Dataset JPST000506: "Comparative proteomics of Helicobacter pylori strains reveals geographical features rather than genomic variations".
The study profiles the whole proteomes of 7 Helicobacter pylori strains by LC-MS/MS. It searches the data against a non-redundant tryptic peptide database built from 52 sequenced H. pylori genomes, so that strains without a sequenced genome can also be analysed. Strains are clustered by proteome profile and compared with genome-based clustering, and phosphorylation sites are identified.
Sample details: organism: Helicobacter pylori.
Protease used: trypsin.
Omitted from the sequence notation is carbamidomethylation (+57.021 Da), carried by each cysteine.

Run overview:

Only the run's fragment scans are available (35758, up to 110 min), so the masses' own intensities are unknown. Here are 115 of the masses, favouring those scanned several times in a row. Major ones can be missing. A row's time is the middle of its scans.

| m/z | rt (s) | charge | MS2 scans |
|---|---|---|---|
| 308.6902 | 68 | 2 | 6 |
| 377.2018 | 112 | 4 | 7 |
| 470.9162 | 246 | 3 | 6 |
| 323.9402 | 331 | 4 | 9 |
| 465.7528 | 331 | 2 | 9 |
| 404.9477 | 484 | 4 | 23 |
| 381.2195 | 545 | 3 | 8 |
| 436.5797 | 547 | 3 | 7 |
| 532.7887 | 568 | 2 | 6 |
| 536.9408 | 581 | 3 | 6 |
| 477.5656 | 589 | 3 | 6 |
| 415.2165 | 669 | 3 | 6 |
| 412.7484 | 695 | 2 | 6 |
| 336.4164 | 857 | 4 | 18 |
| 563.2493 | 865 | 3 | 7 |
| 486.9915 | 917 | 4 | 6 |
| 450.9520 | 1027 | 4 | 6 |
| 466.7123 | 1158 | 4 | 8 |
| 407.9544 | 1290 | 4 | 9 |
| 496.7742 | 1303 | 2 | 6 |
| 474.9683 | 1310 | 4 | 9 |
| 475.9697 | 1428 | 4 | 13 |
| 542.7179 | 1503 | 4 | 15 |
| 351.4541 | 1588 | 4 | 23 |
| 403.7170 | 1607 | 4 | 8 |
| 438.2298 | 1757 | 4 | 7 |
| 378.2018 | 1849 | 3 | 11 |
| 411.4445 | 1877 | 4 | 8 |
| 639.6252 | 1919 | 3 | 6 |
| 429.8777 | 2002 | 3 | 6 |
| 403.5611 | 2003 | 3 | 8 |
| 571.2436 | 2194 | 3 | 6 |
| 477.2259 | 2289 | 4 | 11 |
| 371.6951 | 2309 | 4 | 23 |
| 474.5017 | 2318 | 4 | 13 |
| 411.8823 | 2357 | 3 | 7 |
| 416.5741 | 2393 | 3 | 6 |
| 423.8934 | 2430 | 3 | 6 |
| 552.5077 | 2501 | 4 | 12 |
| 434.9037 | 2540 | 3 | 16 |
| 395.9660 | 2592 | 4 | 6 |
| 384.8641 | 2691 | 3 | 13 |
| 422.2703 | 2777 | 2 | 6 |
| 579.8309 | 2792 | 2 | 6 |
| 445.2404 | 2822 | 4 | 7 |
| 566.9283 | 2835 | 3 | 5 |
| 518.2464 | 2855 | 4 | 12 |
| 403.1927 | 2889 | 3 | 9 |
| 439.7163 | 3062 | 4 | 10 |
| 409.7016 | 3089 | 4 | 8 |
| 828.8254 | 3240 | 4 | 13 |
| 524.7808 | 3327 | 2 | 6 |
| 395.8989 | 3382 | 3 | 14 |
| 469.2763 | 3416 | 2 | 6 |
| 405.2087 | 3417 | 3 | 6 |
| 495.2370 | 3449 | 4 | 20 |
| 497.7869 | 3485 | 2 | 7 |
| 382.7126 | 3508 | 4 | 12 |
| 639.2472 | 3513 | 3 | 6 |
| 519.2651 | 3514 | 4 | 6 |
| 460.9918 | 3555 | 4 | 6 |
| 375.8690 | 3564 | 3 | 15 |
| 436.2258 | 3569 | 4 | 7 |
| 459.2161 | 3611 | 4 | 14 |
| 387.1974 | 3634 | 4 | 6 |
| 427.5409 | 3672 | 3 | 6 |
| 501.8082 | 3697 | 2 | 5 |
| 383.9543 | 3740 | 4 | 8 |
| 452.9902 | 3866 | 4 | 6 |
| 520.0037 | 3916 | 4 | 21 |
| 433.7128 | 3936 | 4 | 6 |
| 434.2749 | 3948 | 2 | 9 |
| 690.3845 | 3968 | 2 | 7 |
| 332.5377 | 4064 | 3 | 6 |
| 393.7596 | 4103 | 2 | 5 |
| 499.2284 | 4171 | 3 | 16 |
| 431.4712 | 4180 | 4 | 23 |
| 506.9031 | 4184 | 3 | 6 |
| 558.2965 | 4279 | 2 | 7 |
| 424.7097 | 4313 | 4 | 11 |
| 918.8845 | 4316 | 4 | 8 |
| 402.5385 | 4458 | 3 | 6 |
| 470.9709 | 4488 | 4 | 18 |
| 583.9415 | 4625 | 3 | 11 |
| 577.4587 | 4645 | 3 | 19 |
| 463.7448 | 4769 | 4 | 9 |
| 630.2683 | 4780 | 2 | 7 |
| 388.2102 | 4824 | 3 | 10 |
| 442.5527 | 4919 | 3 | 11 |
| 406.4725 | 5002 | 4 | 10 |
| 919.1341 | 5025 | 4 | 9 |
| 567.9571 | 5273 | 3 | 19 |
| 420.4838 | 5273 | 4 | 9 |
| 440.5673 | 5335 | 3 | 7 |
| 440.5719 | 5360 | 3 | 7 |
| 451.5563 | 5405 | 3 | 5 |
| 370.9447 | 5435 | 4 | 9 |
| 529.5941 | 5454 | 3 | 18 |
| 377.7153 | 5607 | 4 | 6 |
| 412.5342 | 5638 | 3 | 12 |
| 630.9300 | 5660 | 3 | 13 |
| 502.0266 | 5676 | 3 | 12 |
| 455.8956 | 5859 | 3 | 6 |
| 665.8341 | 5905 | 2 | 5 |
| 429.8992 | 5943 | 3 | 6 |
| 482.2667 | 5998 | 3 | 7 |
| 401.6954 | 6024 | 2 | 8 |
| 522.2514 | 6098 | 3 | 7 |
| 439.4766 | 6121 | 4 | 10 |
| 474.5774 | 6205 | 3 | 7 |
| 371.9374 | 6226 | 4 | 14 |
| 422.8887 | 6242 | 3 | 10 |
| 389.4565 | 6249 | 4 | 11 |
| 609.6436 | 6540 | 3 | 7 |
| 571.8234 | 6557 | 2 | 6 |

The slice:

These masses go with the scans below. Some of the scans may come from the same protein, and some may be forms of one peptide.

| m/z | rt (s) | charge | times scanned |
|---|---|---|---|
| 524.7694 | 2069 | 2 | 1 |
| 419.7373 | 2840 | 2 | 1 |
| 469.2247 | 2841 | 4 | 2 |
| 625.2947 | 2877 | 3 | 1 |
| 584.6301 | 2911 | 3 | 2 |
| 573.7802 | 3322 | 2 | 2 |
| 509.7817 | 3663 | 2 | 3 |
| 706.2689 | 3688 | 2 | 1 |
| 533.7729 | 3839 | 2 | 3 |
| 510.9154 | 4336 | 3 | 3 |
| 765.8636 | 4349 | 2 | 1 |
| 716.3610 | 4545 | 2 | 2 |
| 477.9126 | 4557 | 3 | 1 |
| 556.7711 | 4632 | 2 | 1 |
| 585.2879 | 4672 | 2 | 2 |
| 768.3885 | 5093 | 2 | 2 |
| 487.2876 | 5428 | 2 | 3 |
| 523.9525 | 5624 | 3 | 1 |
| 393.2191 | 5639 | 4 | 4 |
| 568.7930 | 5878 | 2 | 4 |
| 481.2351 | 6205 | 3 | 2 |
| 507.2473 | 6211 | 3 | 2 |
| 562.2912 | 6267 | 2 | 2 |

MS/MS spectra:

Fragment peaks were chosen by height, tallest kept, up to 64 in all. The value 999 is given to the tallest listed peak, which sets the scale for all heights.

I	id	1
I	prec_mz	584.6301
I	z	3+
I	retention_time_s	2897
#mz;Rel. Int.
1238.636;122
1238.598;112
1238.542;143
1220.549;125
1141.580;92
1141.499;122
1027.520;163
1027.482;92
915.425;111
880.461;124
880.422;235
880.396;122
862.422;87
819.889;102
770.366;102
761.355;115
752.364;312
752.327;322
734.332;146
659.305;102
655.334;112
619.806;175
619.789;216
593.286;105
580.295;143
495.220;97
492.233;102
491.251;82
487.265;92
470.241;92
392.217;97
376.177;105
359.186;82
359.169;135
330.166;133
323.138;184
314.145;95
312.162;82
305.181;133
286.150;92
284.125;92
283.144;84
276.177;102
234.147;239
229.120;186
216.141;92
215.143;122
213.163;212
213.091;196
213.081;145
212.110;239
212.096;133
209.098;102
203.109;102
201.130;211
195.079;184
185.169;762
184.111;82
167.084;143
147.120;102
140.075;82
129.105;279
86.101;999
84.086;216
Likeliest peptide: IVETAPNFKGDTSSASK
Reliability: very strong, 99%
Annotation: 185.169 [a2], 213.163 [b2], 234.147 [y2], 305.181 [y3], 330.166 [internal VET], 359.169 [internal PNF], 392.217 [y4], 487.265 [internal PNFK], 580.295 [y6], 619.806 [y12^2], 655.334 [y13^2], 734.332 [y8-H2O], 752.327 [y8], 761.355 [y15-H2O^2], 770.366 [y15^2], 819.889 [y16^2], 862.422 [y9-H2O], 880.422 [y9], 1027.520 [y10], 1238.598 [y12]

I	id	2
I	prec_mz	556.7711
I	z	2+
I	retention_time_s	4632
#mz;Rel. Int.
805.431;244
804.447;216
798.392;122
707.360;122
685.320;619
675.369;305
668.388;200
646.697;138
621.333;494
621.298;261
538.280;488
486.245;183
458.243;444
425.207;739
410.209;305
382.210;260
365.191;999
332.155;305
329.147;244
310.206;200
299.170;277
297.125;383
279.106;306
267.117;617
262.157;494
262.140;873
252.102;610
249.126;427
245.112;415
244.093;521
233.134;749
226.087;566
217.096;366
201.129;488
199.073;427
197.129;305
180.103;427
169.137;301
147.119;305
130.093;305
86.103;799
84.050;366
Likeliest peptide: ENAIM[Oxidation]IYDK
Reliability: weak, 50%
Alternative assignments: ENALM[Oxidation]IYDK, weak, 50%
Annotation, taking the likeliest candidate: 244.093 [b2], 245.112 [y2-NH3], 262.140 [y2], 297.125 [b3-H2O], 299.170 [internal NAI], 410.209 [b4-H2O], 425.207 [y3], 538.280 [y4], 685.320 [y5], 798.392 [y6]

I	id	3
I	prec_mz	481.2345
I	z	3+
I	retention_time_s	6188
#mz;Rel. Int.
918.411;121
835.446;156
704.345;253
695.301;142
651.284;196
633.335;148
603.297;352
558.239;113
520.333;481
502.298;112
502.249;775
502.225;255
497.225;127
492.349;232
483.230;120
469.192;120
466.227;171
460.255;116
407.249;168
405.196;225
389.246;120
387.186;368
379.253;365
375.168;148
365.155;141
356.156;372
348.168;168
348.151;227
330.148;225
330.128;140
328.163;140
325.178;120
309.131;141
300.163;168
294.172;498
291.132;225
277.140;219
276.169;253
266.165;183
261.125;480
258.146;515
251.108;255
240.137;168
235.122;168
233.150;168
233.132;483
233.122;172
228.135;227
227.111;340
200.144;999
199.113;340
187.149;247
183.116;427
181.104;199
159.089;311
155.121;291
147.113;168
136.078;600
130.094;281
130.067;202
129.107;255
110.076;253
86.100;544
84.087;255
Likeliest peptide: NLPYSYTTPEEK
Reliability: very strong, 99%
Annotation: 130.067 [y2-NH3^2], 136.078 [Imm-Y], 147.113 [y1], 228.135 [b2], 258.146 [y2-H2O], 387.186 [y3-H2O], 405.196 [y3], 502.249 [y4], 603.297 [y5], 704.345 [y6]

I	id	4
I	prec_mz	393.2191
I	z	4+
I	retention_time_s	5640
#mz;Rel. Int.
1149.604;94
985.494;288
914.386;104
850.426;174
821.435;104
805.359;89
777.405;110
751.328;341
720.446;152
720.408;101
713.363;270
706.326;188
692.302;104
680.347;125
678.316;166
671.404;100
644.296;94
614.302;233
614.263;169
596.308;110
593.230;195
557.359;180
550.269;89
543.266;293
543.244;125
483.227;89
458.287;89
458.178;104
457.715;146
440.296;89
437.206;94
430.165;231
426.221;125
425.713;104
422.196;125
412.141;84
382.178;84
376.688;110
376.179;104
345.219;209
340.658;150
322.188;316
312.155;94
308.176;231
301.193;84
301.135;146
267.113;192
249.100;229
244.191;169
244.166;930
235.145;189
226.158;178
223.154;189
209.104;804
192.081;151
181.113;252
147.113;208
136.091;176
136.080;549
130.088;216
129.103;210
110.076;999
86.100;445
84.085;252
Likeliest peptide: VAHIYEHYVLTPK
Reliability: very strong, 99%
Annotation: 129.103 [y1-H2O], 130.088 [y1-NH3], 147.113 [y1], 226.158 [y2-H2O], 244.166 [y2], 308.176 [b3], 345.219 [y3], 425.713 [b7^2], 557.359 [y5], 713.363 [b6], 850.426 [b7], 1149.604 [y9]

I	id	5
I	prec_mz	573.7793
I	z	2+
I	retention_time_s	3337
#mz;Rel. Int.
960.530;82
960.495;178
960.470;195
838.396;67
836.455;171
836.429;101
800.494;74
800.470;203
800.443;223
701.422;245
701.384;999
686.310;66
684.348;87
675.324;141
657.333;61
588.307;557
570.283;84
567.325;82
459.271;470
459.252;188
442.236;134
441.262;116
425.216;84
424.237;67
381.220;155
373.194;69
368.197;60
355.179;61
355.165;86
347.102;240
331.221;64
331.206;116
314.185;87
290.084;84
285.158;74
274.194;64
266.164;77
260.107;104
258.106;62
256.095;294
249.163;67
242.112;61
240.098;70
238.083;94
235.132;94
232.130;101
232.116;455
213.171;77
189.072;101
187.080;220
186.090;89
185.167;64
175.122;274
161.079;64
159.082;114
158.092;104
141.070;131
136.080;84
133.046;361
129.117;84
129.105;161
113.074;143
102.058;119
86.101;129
Likeliest peptide: GECVLEQGVR
Reliability: very strong, 99%
Annotation: 158.092 [y1-NH3], 175.122 [y1], 285.158 [internal QGV], 314.185 [y3-NH3], 331.206 [y3], 347.102 [b3], 373.194 [internal CVL], 442.236 [y4-NH3], 459.271 [y4], 588.307 [y5], 701.384 [y6], 800.470 [y7], 960.495 [y8]

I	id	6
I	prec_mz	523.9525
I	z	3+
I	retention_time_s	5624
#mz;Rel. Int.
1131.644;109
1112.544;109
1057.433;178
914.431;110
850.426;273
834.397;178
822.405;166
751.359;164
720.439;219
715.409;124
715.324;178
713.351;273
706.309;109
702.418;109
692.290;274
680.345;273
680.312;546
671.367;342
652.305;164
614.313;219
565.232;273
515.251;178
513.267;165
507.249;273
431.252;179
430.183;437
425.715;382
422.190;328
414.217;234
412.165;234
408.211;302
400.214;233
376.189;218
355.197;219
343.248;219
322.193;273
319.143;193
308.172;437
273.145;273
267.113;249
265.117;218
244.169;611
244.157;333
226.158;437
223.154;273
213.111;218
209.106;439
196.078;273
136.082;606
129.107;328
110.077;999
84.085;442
Same neutral mass as scan 4, in a different charge state and at about the same time. Shared peaks include that scan's b3, b6, b7, b7^2 and y2.
Likeliest peptide: VAHIYEHYVLTPK
Reliability: very strong, 99%
Annotation: 244.169 [y2], 308.172 [b3], 425.715 [b7^2], 507.249 [b8^2], 702.418 [y6-H2O], 713.351 [b6], 720.439 [y6], 850.426 [b7], 1112.544 [b9]

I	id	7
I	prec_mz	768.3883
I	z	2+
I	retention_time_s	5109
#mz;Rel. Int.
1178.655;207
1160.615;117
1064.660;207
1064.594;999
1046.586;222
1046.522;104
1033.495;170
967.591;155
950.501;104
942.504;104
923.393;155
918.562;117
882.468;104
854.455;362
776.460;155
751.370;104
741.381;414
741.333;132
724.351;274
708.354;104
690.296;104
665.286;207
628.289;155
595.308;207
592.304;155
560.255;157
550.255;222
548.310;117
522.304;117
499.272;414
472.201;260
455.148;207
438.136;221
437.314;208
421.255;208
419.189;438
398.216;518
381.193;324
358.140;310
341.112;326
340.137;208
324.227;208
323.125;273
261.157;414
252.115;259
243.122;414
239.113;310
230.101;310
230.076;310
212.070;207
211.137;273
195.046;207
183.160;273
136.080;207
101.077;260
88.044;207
Likeliest peptide: DNQNPLILETHNK
Reliability: very strong, 99%
Annotation: 212.070 [b2-H2O], 230.076 [b2], 261.157 [y2], 324.227 [internal PLI], 341.112 [b3-NH3], 358.140 [b3], 381.193 [y3-NH3], 398.216 [y3], 437.314 [internal PLIL], 455.148 [b4-NH3], 499.272 [y4], 665.286 [b6-NH3], 724.351 [y6-NH3], 741.381 [y6], 1046.586 [y9-H2O], 1064.594 [y9], 1178.655 [y10]

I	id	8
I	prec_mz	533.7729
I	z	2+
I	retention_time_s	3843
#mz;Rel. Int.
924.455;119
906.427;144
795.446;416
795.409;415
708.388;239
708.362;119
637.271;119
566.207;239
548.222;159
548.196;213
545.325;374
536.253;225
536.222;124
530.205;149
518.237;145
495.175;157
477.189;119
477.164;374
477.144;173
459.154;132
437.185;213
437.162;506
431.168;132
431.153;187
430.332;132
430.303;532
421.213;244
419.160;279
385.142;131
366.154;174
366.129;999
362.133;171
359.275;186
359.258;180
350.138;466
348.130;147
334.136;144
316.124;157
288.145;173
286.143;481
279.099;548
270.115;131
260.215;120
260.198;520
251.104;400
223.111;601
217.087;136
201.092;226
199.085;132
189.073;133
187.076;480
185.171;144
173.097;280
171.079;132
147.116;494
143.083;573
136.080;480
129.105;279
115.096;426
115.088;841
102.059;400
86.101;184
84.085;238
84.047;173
Likeliest peptide: AAESYDAVIK
Reliability: very strong, 99%
Annotation: 115.088 [a2], 143.083 [b2], 147.116 [y1], 260.198 [y2], 359.258 [y3], 366.129 [internal SYD], 430.303 [y4], 437.162 [internal SYDA], 545.325 [y5], 708.388 [y6], 795.409 [y7], 924.455 [y8]

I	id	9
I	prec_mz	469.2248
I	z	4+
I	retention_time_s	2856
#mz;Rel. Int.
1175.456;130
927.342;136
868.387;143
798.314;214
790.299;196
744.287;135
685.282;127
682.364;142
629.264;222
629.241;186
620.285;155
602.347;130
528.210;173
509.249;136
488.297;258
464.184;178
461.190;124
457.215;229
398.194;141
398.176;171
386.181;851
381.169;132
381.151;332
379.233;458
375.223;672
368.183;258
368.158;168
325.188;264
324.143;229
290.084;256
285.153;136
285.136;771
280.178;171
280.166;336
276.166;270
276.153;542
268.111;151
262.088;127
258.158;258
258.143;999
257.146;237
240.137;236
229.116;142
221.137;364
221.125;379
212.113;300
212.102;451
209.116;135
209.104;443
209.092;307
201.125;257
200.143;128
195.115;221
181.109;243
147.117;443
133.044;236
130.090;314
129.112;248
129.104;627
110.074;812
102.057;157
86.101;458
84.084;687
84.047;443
Likeliest peptide: TFHAGDKCEEPNLVEK
Reliability: strong, 90%
Annotation: 221.125 [a2], 229.116 [b4^2], 258.143 [y2-H2O], 276.153 [y2], 375.223 [y3], 381.151 [internal HAGD], 386.181 [b3], 457.215 [b4], 488.297 [y4], 602.347 [y5], 629.264 [b6], 682.364 [y6-NH3], 685.282 [b12-NH3^2], 1175.456 [b10]

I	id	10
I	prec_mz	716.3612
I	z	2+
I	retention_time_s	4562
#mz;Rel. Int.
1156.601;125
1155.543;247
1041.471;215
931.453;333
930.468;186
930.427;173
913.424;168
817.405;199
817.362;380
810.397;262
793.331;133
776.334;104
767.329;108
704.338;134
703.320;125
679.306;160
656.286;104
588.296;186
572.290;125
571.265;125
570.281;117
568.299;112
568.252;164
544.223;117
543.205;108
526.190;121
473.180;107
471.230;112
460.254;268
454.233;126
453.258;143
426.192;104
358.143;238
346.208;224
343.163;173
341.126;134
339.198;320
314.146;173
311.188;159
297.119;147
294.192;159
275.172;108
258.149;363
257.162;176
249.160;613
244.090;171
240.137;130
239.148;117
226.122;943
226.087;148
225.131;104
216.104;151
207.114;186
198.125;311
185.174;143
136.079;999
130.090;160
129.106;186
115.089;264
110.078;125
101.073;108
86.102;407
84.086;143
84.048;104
Likeliest peptide: YLPQLNDQNAQK
Reliability: strong, 90%
Annotation: 136.079 [Imm-Y], 249.160 [a2], 257.162 [y2-H2O], 258.149 [y2-NH3], 275.172 [y2], 314.146 [internal QNA], 343.163 [y6-H2O^2], 346.208 [y3], 460.254 [y4], 913.424 [y8-NH3], 930.468 [y8]

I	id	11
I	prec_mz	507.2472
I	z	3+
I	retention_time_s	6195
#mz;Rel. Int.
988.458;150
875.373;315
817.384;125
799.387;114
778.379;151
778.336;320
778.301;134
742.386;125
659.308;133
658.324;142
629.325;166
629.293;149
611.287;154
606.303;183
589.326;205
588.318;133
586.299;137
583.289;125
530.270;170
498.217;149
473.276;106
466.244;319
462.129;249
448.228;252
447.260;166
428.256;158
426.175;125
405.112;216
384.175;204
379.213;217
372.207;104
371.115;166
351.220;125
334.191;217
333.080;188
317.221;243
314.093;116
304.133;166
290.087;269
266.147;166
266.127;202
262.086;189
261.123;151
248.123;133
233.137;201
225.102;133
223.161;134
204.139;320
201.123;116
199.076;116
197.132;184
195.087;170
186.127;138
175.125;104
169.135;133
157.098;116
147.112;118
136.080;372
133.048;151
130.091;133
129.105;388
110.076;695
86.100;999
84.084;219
Likeliest peptide: AGHLSYLGDCEIGK
Reliability: very strong, 99%
Annotation: 147.112 [y1], 204.139 [y2], 266.127 [b3], 317.221 [y3], 379.213 [b4], 428.256 [y4-H2O], 448.228 [b5-H2O], 466.244 [b5], 606.303 [y5], 611.287 [b6-H2O], 629.293 [b6], 742.386 [b7], 778.336 [y7]

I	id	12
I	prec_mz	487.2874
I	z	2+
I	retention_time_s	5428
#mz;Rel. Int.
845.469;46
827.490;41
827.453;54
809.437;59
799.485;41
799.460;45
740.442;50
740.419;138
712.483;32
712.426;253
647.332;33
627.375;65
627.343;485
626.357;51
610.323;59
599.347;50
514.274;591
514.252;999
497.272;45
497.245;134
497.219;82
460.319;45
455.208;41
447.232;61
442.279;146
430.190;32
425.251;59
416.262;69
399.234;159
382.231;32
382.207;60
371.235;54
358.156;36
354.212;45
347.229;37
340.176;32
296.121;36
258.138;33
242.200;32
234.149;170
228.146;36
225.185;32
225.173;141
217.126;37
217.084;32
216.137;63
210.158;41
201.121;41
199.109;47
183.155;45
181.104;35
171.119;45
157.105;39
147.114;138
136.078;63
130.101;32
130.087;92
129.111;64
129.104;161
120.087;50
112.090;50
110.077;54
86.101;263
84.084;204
Likeliest peptide: RIEDLLSK
Reliability: very strong, 99%
Annotation: 129.104 [y1-H2O], 130.087 [y1-NH3], 147.114 [y1], 201.121 [internal LS], 216.137 [y2-H2O], 234.149 [y2], 242.200 [a2], 347.229 [y3], 371.235 [a3], 382.207 [b3-NH3], 399.234 [b3], 460.319 [y4], 514.252 [b4], 599.347 [a5], 610.323 [b5-NH3], 627.343 [b5], 740.419 [b6], 799.460 [y7-H2O], 809.437 [b7-H2O], 827.453 [b7]

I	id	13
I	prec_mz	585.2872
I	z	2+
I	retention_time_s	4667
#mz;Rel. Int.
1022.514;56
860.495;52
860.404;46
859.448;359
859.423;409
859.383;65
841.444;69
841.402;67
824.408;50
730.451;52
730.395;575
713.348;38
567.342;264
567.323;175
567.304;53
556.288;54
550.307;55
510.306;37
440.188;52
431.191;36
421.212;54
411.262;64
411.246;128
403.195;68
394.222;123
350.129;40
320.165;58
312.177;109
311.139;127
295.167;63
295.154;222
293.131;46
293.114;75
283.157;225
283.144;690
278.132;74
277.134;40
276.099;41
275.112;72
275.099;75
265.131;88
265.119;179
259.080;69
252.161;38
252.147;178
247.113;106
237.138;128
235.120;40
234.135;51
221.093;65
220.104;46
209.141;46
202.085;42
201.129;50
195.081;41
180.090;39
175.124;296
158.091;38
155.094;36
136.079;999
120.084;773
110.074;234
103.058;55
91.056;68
Likeliest peptide: FYEYGVVHR
Reliability: very strong, 99%
Annotation: 158.091 [y1-NH3], 283.144 [a2], 293.131 [b2-H2O], 295.154 [y2-NH3], 311.139 [b2], 312.177 [y2], 394.222 [y3-NH3], 411.246 [y3], 421.212 [y7-H2O^2], 440.188 [b3], 510.306 [y4], 550.307 [y5-NH3], 567.342 [y5], 730.395 [y6], 841.444 [y7-H2O], 859.448 [y7], 1022.514 [y8]

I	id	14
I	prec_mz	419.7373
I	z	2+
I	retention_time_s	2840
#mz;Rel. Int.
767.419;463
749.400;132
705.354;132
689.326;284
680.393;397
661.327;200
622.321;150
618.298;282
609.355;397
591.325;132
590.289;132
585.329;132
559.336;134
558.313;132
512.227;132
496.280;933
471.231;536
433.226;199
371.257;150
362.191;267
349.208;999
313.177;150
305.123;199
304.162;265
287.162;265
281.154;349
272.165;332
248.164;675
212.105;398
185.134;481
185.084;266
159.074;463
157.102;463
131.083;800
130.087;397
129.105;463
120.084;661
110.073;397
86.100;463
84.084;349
Likeliest peptide: ASALFTTK
Reliability: very strong, 99%
Annotation: 120.084 [Imm-F], 130.087 [y1-NH3], 131.083 [a2], 159.074 [b2], 212.105 [b3-H2O], 248.164 [y2], 349.208 [y3], 496.280 [y4], 591.325 [b6], 609.355 [y5], 680.393 [y6], 767.419 [y7]

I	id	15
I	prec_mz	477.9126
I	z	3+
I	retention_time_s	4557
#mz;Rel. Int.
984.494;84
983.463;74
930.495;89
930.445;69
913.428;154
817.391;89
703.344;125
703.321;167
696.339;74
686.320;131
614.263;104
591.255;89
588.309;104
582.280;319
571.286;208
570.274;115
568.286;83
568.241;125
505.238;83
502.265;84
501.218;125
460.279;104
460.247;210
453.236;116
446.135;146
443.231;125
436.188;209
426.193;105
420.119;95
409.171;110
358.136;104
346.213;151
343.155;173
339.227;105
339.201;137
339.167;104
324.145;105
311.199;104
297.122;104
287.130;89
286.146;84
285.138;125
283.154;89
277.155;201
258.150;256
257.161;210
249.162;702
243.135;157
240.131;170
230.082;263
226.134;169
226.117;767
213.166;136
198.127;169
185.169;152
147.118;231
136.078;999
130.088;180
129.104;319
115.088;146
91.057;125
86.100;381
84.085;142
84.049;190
Likeliest peptide: YLPQLNDQNAQK
Reliability: very strong, 99%
Annotation: 130.088 [y1-NH3], 136.078 [Imm-Y], 249.162 [a2], 257.161 [y2-H2O], 277.155 [b2], 286.146 [y5-NH3^2], 339.201 [internal LPQ], 346.213 [y3], 358.136 [internal NDQ], 443.231 [y4-NH3], 460.247 [y4], 502.265 [b4], 571.286 [y5-NH3], 588.309 [y5], 686.320 [y6-NH3], 703.344 [y6], 817.391 [y7], 913.428 [y8-NH3]

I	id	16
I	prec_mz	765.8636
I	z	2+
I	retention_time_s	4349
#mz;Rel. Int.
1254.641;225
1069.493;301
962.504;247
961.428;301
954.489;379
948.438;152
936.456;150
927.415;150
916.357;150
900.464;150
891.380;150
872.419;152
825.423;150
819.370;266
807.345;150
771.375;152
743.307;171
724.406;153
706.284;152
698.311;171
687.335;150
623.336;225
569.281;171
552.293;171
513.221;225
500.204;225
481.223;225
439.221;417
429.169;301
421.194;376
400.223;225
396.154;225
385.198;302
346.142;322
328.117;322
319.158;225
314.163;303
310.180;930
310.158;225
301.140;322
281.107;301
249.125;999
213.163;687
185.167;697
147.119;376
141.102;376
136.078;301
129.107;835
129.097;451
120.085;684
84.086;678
Likeliest peptide: FEGKDETTALEYK
Reliability: very strong, 99%
Annotation: 136.078 [Imm-Y], 249.125 [a2], 310.180 [y2], 439.221 [y3], 481.223 [b9-H2O^2], 552.293 [y4], 623.336 [y5], 807.345 [b7], 825.423 [y7], 891.380 [b8-NH3], 936.456 [y8-H2O], 954.489 [y8], 961.428 [b9-H2O], 1069.493 [y9], 1254.641 [y11]

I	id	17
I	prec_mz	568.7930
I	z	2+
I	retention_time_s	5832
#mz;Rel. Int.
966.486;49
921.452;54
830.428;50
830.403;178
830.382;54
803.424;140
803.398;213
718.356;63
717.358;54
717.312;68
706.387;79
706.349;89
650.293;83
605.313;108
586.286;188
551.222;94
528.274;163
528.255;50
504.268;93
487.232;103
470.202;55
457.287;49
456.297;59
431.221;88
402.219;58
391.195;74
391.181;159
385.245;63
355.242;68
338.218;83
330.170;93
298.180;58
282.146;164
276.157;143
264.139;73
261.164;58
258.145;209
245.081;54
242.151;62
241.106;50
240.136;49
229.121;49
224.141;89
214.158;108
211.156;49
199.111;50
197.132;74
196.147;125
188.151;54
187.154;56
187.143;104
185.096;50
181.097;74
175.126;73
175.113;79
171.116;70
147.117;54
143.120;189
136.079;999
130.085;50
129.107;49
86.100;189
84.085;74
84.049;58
Likeliest peptide: GIYPTTLDEK
Reliability: very strong, 99%
Annotation: 130.085 [y1-NH3], 143.120 [a2], 171.116 [b2], 258.145 [y2-H2O], 276.157 [y2], 391.181 [y3], 431.221 [b4], 487.232 [y4-NH3], 504.268 [y4], 605.313 [y5], 706.349 [y6], 803.424 [y7], 966.486 [y8]

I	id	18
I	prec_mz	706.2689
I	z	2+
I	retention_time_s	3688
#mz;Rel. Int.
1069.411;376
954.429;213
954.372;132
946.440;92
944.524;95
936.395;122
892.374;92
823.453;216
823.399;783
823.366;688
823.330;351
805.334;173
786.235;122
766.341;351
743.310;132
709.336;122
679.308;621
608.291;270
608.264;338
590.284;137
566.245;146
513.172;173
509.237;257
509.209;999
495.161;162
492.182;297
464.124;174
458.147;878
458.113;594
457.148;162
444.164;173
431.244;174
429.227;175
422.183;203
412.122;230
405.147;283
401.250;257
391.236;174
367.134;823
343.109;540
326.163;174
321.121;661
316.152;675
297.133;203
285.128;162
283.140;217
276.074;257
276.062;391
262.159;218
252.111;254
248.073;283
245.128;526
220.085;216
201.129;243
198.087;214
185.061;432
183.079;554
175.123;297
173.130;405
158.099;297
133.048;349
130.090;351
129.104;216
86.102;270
Likeliest peptide: [Gln->pyro-Glu]-QACDMGSAVSCSR
Reliability: very strong, 99%
Annotation: 183.079 [b2], 245.128 [y2-NH3], 343.109 [b3], 422.183 [y3], 492.182 [y4-NH3], 509.209 [y4], 608.291 [y5], 679.308 [y6], 766.341 [y7], 823.366 [y8], 936.395 [y9-H2O], 954.429 [y9]

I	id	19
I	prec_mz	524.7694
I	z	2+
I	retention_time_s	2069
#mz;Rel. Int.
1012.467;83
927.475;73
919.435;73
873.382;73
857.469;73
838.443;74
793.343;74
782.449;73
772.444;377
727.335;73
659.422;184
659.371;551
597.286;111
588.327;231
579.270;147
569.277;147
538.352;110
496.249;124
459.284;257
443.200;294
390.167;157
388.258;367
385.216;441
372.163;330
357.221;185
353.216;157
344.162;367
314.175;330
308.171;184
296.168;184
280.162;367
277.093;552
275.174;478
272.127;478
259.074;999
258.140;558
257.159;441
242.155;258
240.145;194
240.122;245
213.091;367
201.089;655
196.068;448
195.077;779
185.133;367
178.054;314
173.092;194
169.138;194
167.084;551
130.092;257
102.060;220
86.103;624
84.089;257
Likeliest peptide: EM[Oxidation]LAEAIQK
Reliability: weak, 50%
Alternative assignments: EM[Oxidation]IAEAIQK, weak, 50%
Annotation, taking the likeliest candidate: 257.159 [y2-H2O], 258.140 [y2-NH3], 259.074 [b2-H2O], 275.174 [y2], 372.163 [b3-H2O], 388.258 [y3], 390.167 [b3], 443.200 [b4-H2O], 459.284 [y4], 588.327 [y5], 597.286 [b6-CH4SO], 659.371 [y6], 772.444 [y7]

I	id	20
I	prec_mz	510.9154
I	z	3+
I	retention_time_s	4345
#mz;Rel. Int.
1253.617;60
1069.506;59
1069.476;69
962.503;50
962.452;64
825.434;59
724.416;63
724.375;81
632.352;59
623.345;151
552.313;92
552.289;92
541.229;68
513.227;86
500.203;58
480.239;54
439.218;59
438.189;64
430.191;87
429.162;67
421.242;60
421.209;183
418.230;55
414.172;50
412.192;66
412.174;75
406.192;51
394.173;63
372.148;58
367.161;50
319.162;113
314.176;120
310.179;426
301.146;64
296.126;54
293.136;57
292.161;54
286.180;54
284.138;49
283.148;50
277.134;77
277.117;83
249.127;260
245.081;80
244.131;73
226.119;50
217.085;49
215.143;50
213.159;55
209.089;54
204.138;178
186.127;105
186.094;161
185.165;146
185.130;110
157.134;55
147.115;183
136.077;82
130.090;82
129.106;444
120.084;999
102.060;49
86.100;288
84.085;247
Same neutral mass as scan 16, in a different charge state and at about the same time. Shared peaks include scan 16's y2, y3, y5, y7 and y9.
Likeliest peptide: FEGKDETTALEYK
Reliability: very strong, 99%
Annotation: 136.077 [Imm-Y], 147.115 [y1], 249.127 [a2], 277.117 [b2], 310.179 [y2], 421.209 [y3-H2O], 430.191 [internal EGKD], 439.218 [y3], 552.313 [y4], 623.345 [y5], 724.375 [y6], 825.434 [y7], 1069.506 [y9]

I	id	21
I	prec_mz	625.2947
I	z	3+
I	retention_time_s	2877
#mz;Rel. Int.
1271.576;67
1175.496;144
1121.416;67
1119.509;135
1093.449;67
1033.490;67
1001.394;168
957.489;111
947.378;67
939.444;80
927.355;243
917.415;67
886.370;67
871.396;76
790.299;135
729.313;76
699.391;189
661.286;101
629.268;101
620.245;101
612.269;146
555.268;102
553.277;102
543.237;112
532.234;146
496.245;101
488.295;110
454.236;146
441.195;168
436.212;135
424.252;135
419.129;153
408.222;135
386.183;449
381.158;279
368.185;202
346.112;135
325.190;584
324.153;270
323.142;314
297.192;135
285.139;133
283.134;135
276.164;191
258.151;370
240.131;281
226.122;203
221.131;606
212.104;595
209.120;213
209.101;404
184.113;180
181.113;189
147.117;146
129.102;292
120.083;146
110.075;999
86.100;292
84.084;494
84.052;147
Likeliest peptide: TFHAGDKCEEPNLVEK
Reliability: strong, 90%
Annotation: 129.102 [y1-H2O], 221.131 [a2], 386.183 [b3], 629.268 [b6], 957.489 [y8]

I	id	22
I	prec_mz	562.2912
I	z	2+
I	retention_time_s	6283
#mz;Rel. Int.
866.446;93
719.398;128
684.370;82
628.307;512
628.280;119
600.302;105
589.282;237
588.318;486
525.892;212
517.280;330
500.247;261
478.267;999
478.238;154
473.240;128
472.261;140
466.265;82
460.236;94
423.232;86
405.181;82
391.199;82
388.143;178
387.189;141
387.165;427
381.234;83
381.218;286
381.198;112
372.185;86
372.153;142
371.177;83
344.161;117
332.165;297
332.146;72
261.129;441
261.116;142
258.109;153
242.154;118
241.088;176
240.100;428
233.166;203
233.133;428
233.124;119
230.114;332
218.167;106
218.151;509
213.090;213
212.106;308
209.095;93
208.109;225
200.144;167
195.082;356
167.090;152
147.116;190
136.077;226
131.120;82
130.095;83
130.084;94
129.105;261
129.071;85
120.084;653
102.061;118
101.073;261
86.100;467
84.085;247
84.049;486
Likeliest peptide: QEFLQPYAK
Reliability: very strong, 99%
Annotation: 120.084 [Imm-F], 130.084 [y1-NH3], 136.077 [Imm-Y], 147.116 [y1], 218.151 [y2], 230.114 [a2], 240.100 [b2-H2O], 258.109 [b2], 381.218 [y3], 387.165 [b3-H2O], 388.143 [b3-NH3], 405.181 [b3], 478.267 [y4], 500.247 [b4-H2O], 628.307 [b5-H2O], 719.398 [y6]

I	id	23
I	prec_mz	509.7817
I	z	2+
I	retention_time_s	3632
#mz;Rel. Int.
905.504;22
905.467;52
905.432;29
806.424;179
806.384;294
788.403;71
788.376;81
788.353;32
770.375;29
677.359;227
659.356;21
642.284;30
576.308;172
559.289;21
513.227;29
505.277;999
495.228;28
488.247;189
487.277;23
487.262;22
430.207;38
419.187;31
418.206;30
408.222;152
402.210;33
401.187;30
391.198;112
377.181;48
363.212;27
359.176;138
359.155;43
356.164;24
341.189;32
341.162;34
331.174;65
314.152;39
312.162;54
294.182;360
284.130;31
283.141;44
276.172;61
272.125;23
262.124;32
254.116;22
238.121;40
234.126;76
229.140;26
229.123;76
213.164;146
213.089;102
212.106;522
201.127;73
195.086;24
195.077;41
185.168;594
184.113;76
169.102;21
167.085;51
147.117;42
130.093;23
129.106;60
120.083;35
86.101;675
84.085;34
Likeliest peptide: IVETAPNFK
Reliability: very strong, 99%
Annotation: 120.083 [Imm-F], 185.168 [a2], 276.172 [y2-H2O], 283.141 [internal APN], 294.182 [y2], 391.198 [y3-NH3], 408.222 [y3], 430.207 [internal APNF], 487.262 [y4-H2O], 488.247 [y4-NH3], 505.277 [y4], 559.289 [y5-NH3], 576.308 [y5], 659.356 [y6-H2O], 677.359 [y6], 788.403 [y7-H2O], 905.467 [y8]

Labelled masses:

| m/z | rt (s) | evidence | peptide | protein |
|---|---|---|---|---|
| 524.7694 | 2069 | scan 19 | EM[Oxidation]LAEAIQK (I or L uncertain) | ATP F0F1 synthase subunit B (A0A2T6SUK7) |
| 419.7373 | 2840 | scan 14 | ASALFTTK | Outer membrane protein C (A0A7K1P1U7) |
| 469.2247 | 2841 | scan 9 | TFHAGDKCEEPNLVEK | efp |
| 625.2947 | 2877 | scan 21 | TFHAGDKCEEPNLVEK | efp |
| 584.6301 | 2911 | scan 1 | IVETAPNFKGDTSSASK | efp |
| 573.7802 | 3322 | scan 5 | GECVLEQGVR | glmU |
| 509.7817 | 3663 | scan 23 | IVETAPNFK | efp |
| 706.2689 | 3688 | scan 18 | [Gln->pyro-Glu]-QACDMGSAVSCSR | hcpE |
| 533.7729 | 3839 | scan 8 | AAESYDAVIK | a variant or close relative of ATP F0F1 synthase subunit B (A0A2T6SUK7) |
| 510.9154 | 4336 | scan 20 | FEGKDETTALEYK | Phospho-sugar mutase (A0AB73QKW8) |
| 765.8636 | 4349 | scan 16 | FEGKDETTALEYK | Phospho-sugar mutase (A0AB73QKW8) |
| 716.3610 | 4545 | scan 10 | YLPQLNDQNAQK | glmU |
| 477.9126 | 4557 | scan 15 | YLPQLNDQNAQK | glmU |
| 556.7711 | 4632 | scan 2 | ENAIM[Oxidation]IYDK (I or L uncertain) | hcpE |
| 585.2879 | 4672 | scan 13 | FYEYGVVHR | thrS |
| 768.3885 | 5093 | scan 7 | DNQNPLILETHNK | a variant or close relative of zwf |
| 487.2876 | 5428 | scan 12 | RIEDLLSK | a variant or close relative of thrS |
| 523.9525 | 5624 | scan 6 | VAHIYEHYVLTPK | Outer membrane protein C (A0A7K1P1U7) |
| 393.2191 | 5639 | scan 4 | VAHIYEHYVLTPK | Outer membrane protein C (A0A7K1P1U7) |
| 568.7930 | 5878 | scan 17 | GIYPTTLDEK | Phospho-sugar mutase (A0AB73QKW8) |
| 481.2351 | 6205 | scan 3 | NLPYSYTTPEEK | Phospho-sugar mutase (A0AB73QKW8) |
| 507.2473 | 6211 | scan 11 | AGHLSYLGDCEIGK | glmU |
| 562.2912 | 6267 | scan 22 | QEFLQPYAK | zwf |

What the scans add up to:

- Scans 1, 9, 21 and 23: 3 peptides of Elongation factor P (efp, P56004). These scans cover residues 54-69 and 134-150 of its 187 residues.
- Scans 2 and 18: 2 peptides of Putative beta-lactamase HcpE (hcpE, O25021). These scans cover residues 268-280 and 328-336 of its 355 residues.
- Scans 3, 16, 17 and 20: 3 peptides of Phospho-sugar mutase (BB451_06570, A0AB73QKW8). These scans cover residues 13-22, 364-375 and 437-449 of its 459 residues.
- Scans 4, 6 and 14: 2 peptides of Outer membrane protein C (F7218_06845, A0A7K1P1U7). These scans cover residues 102-109 and 305-317 of its 706 residues.
- Scans 5, 10, 11 and 15: 3 peptides of Bifunctional protein GlmU (glmU, A0A7K1P3M2). These scans cover residues 181-192, 267-276 and 337-350 of its 433 residues.
- Scans 7 and 22: 2 peptides of Glucose-6-phosphate 1-dehydrogenase (zwf, Q9ZKB2) or of its close relatives.
- Scans 8 and 19: 2 peptides of ATP F0F1 synthase subunit B (DB721_05910, A0A2T6SUK7) or of its close relatives.
- Scans 12 and 13: 2 peptides of Threonine--tRNA ligase (thrS, P56071) or of its close relatives.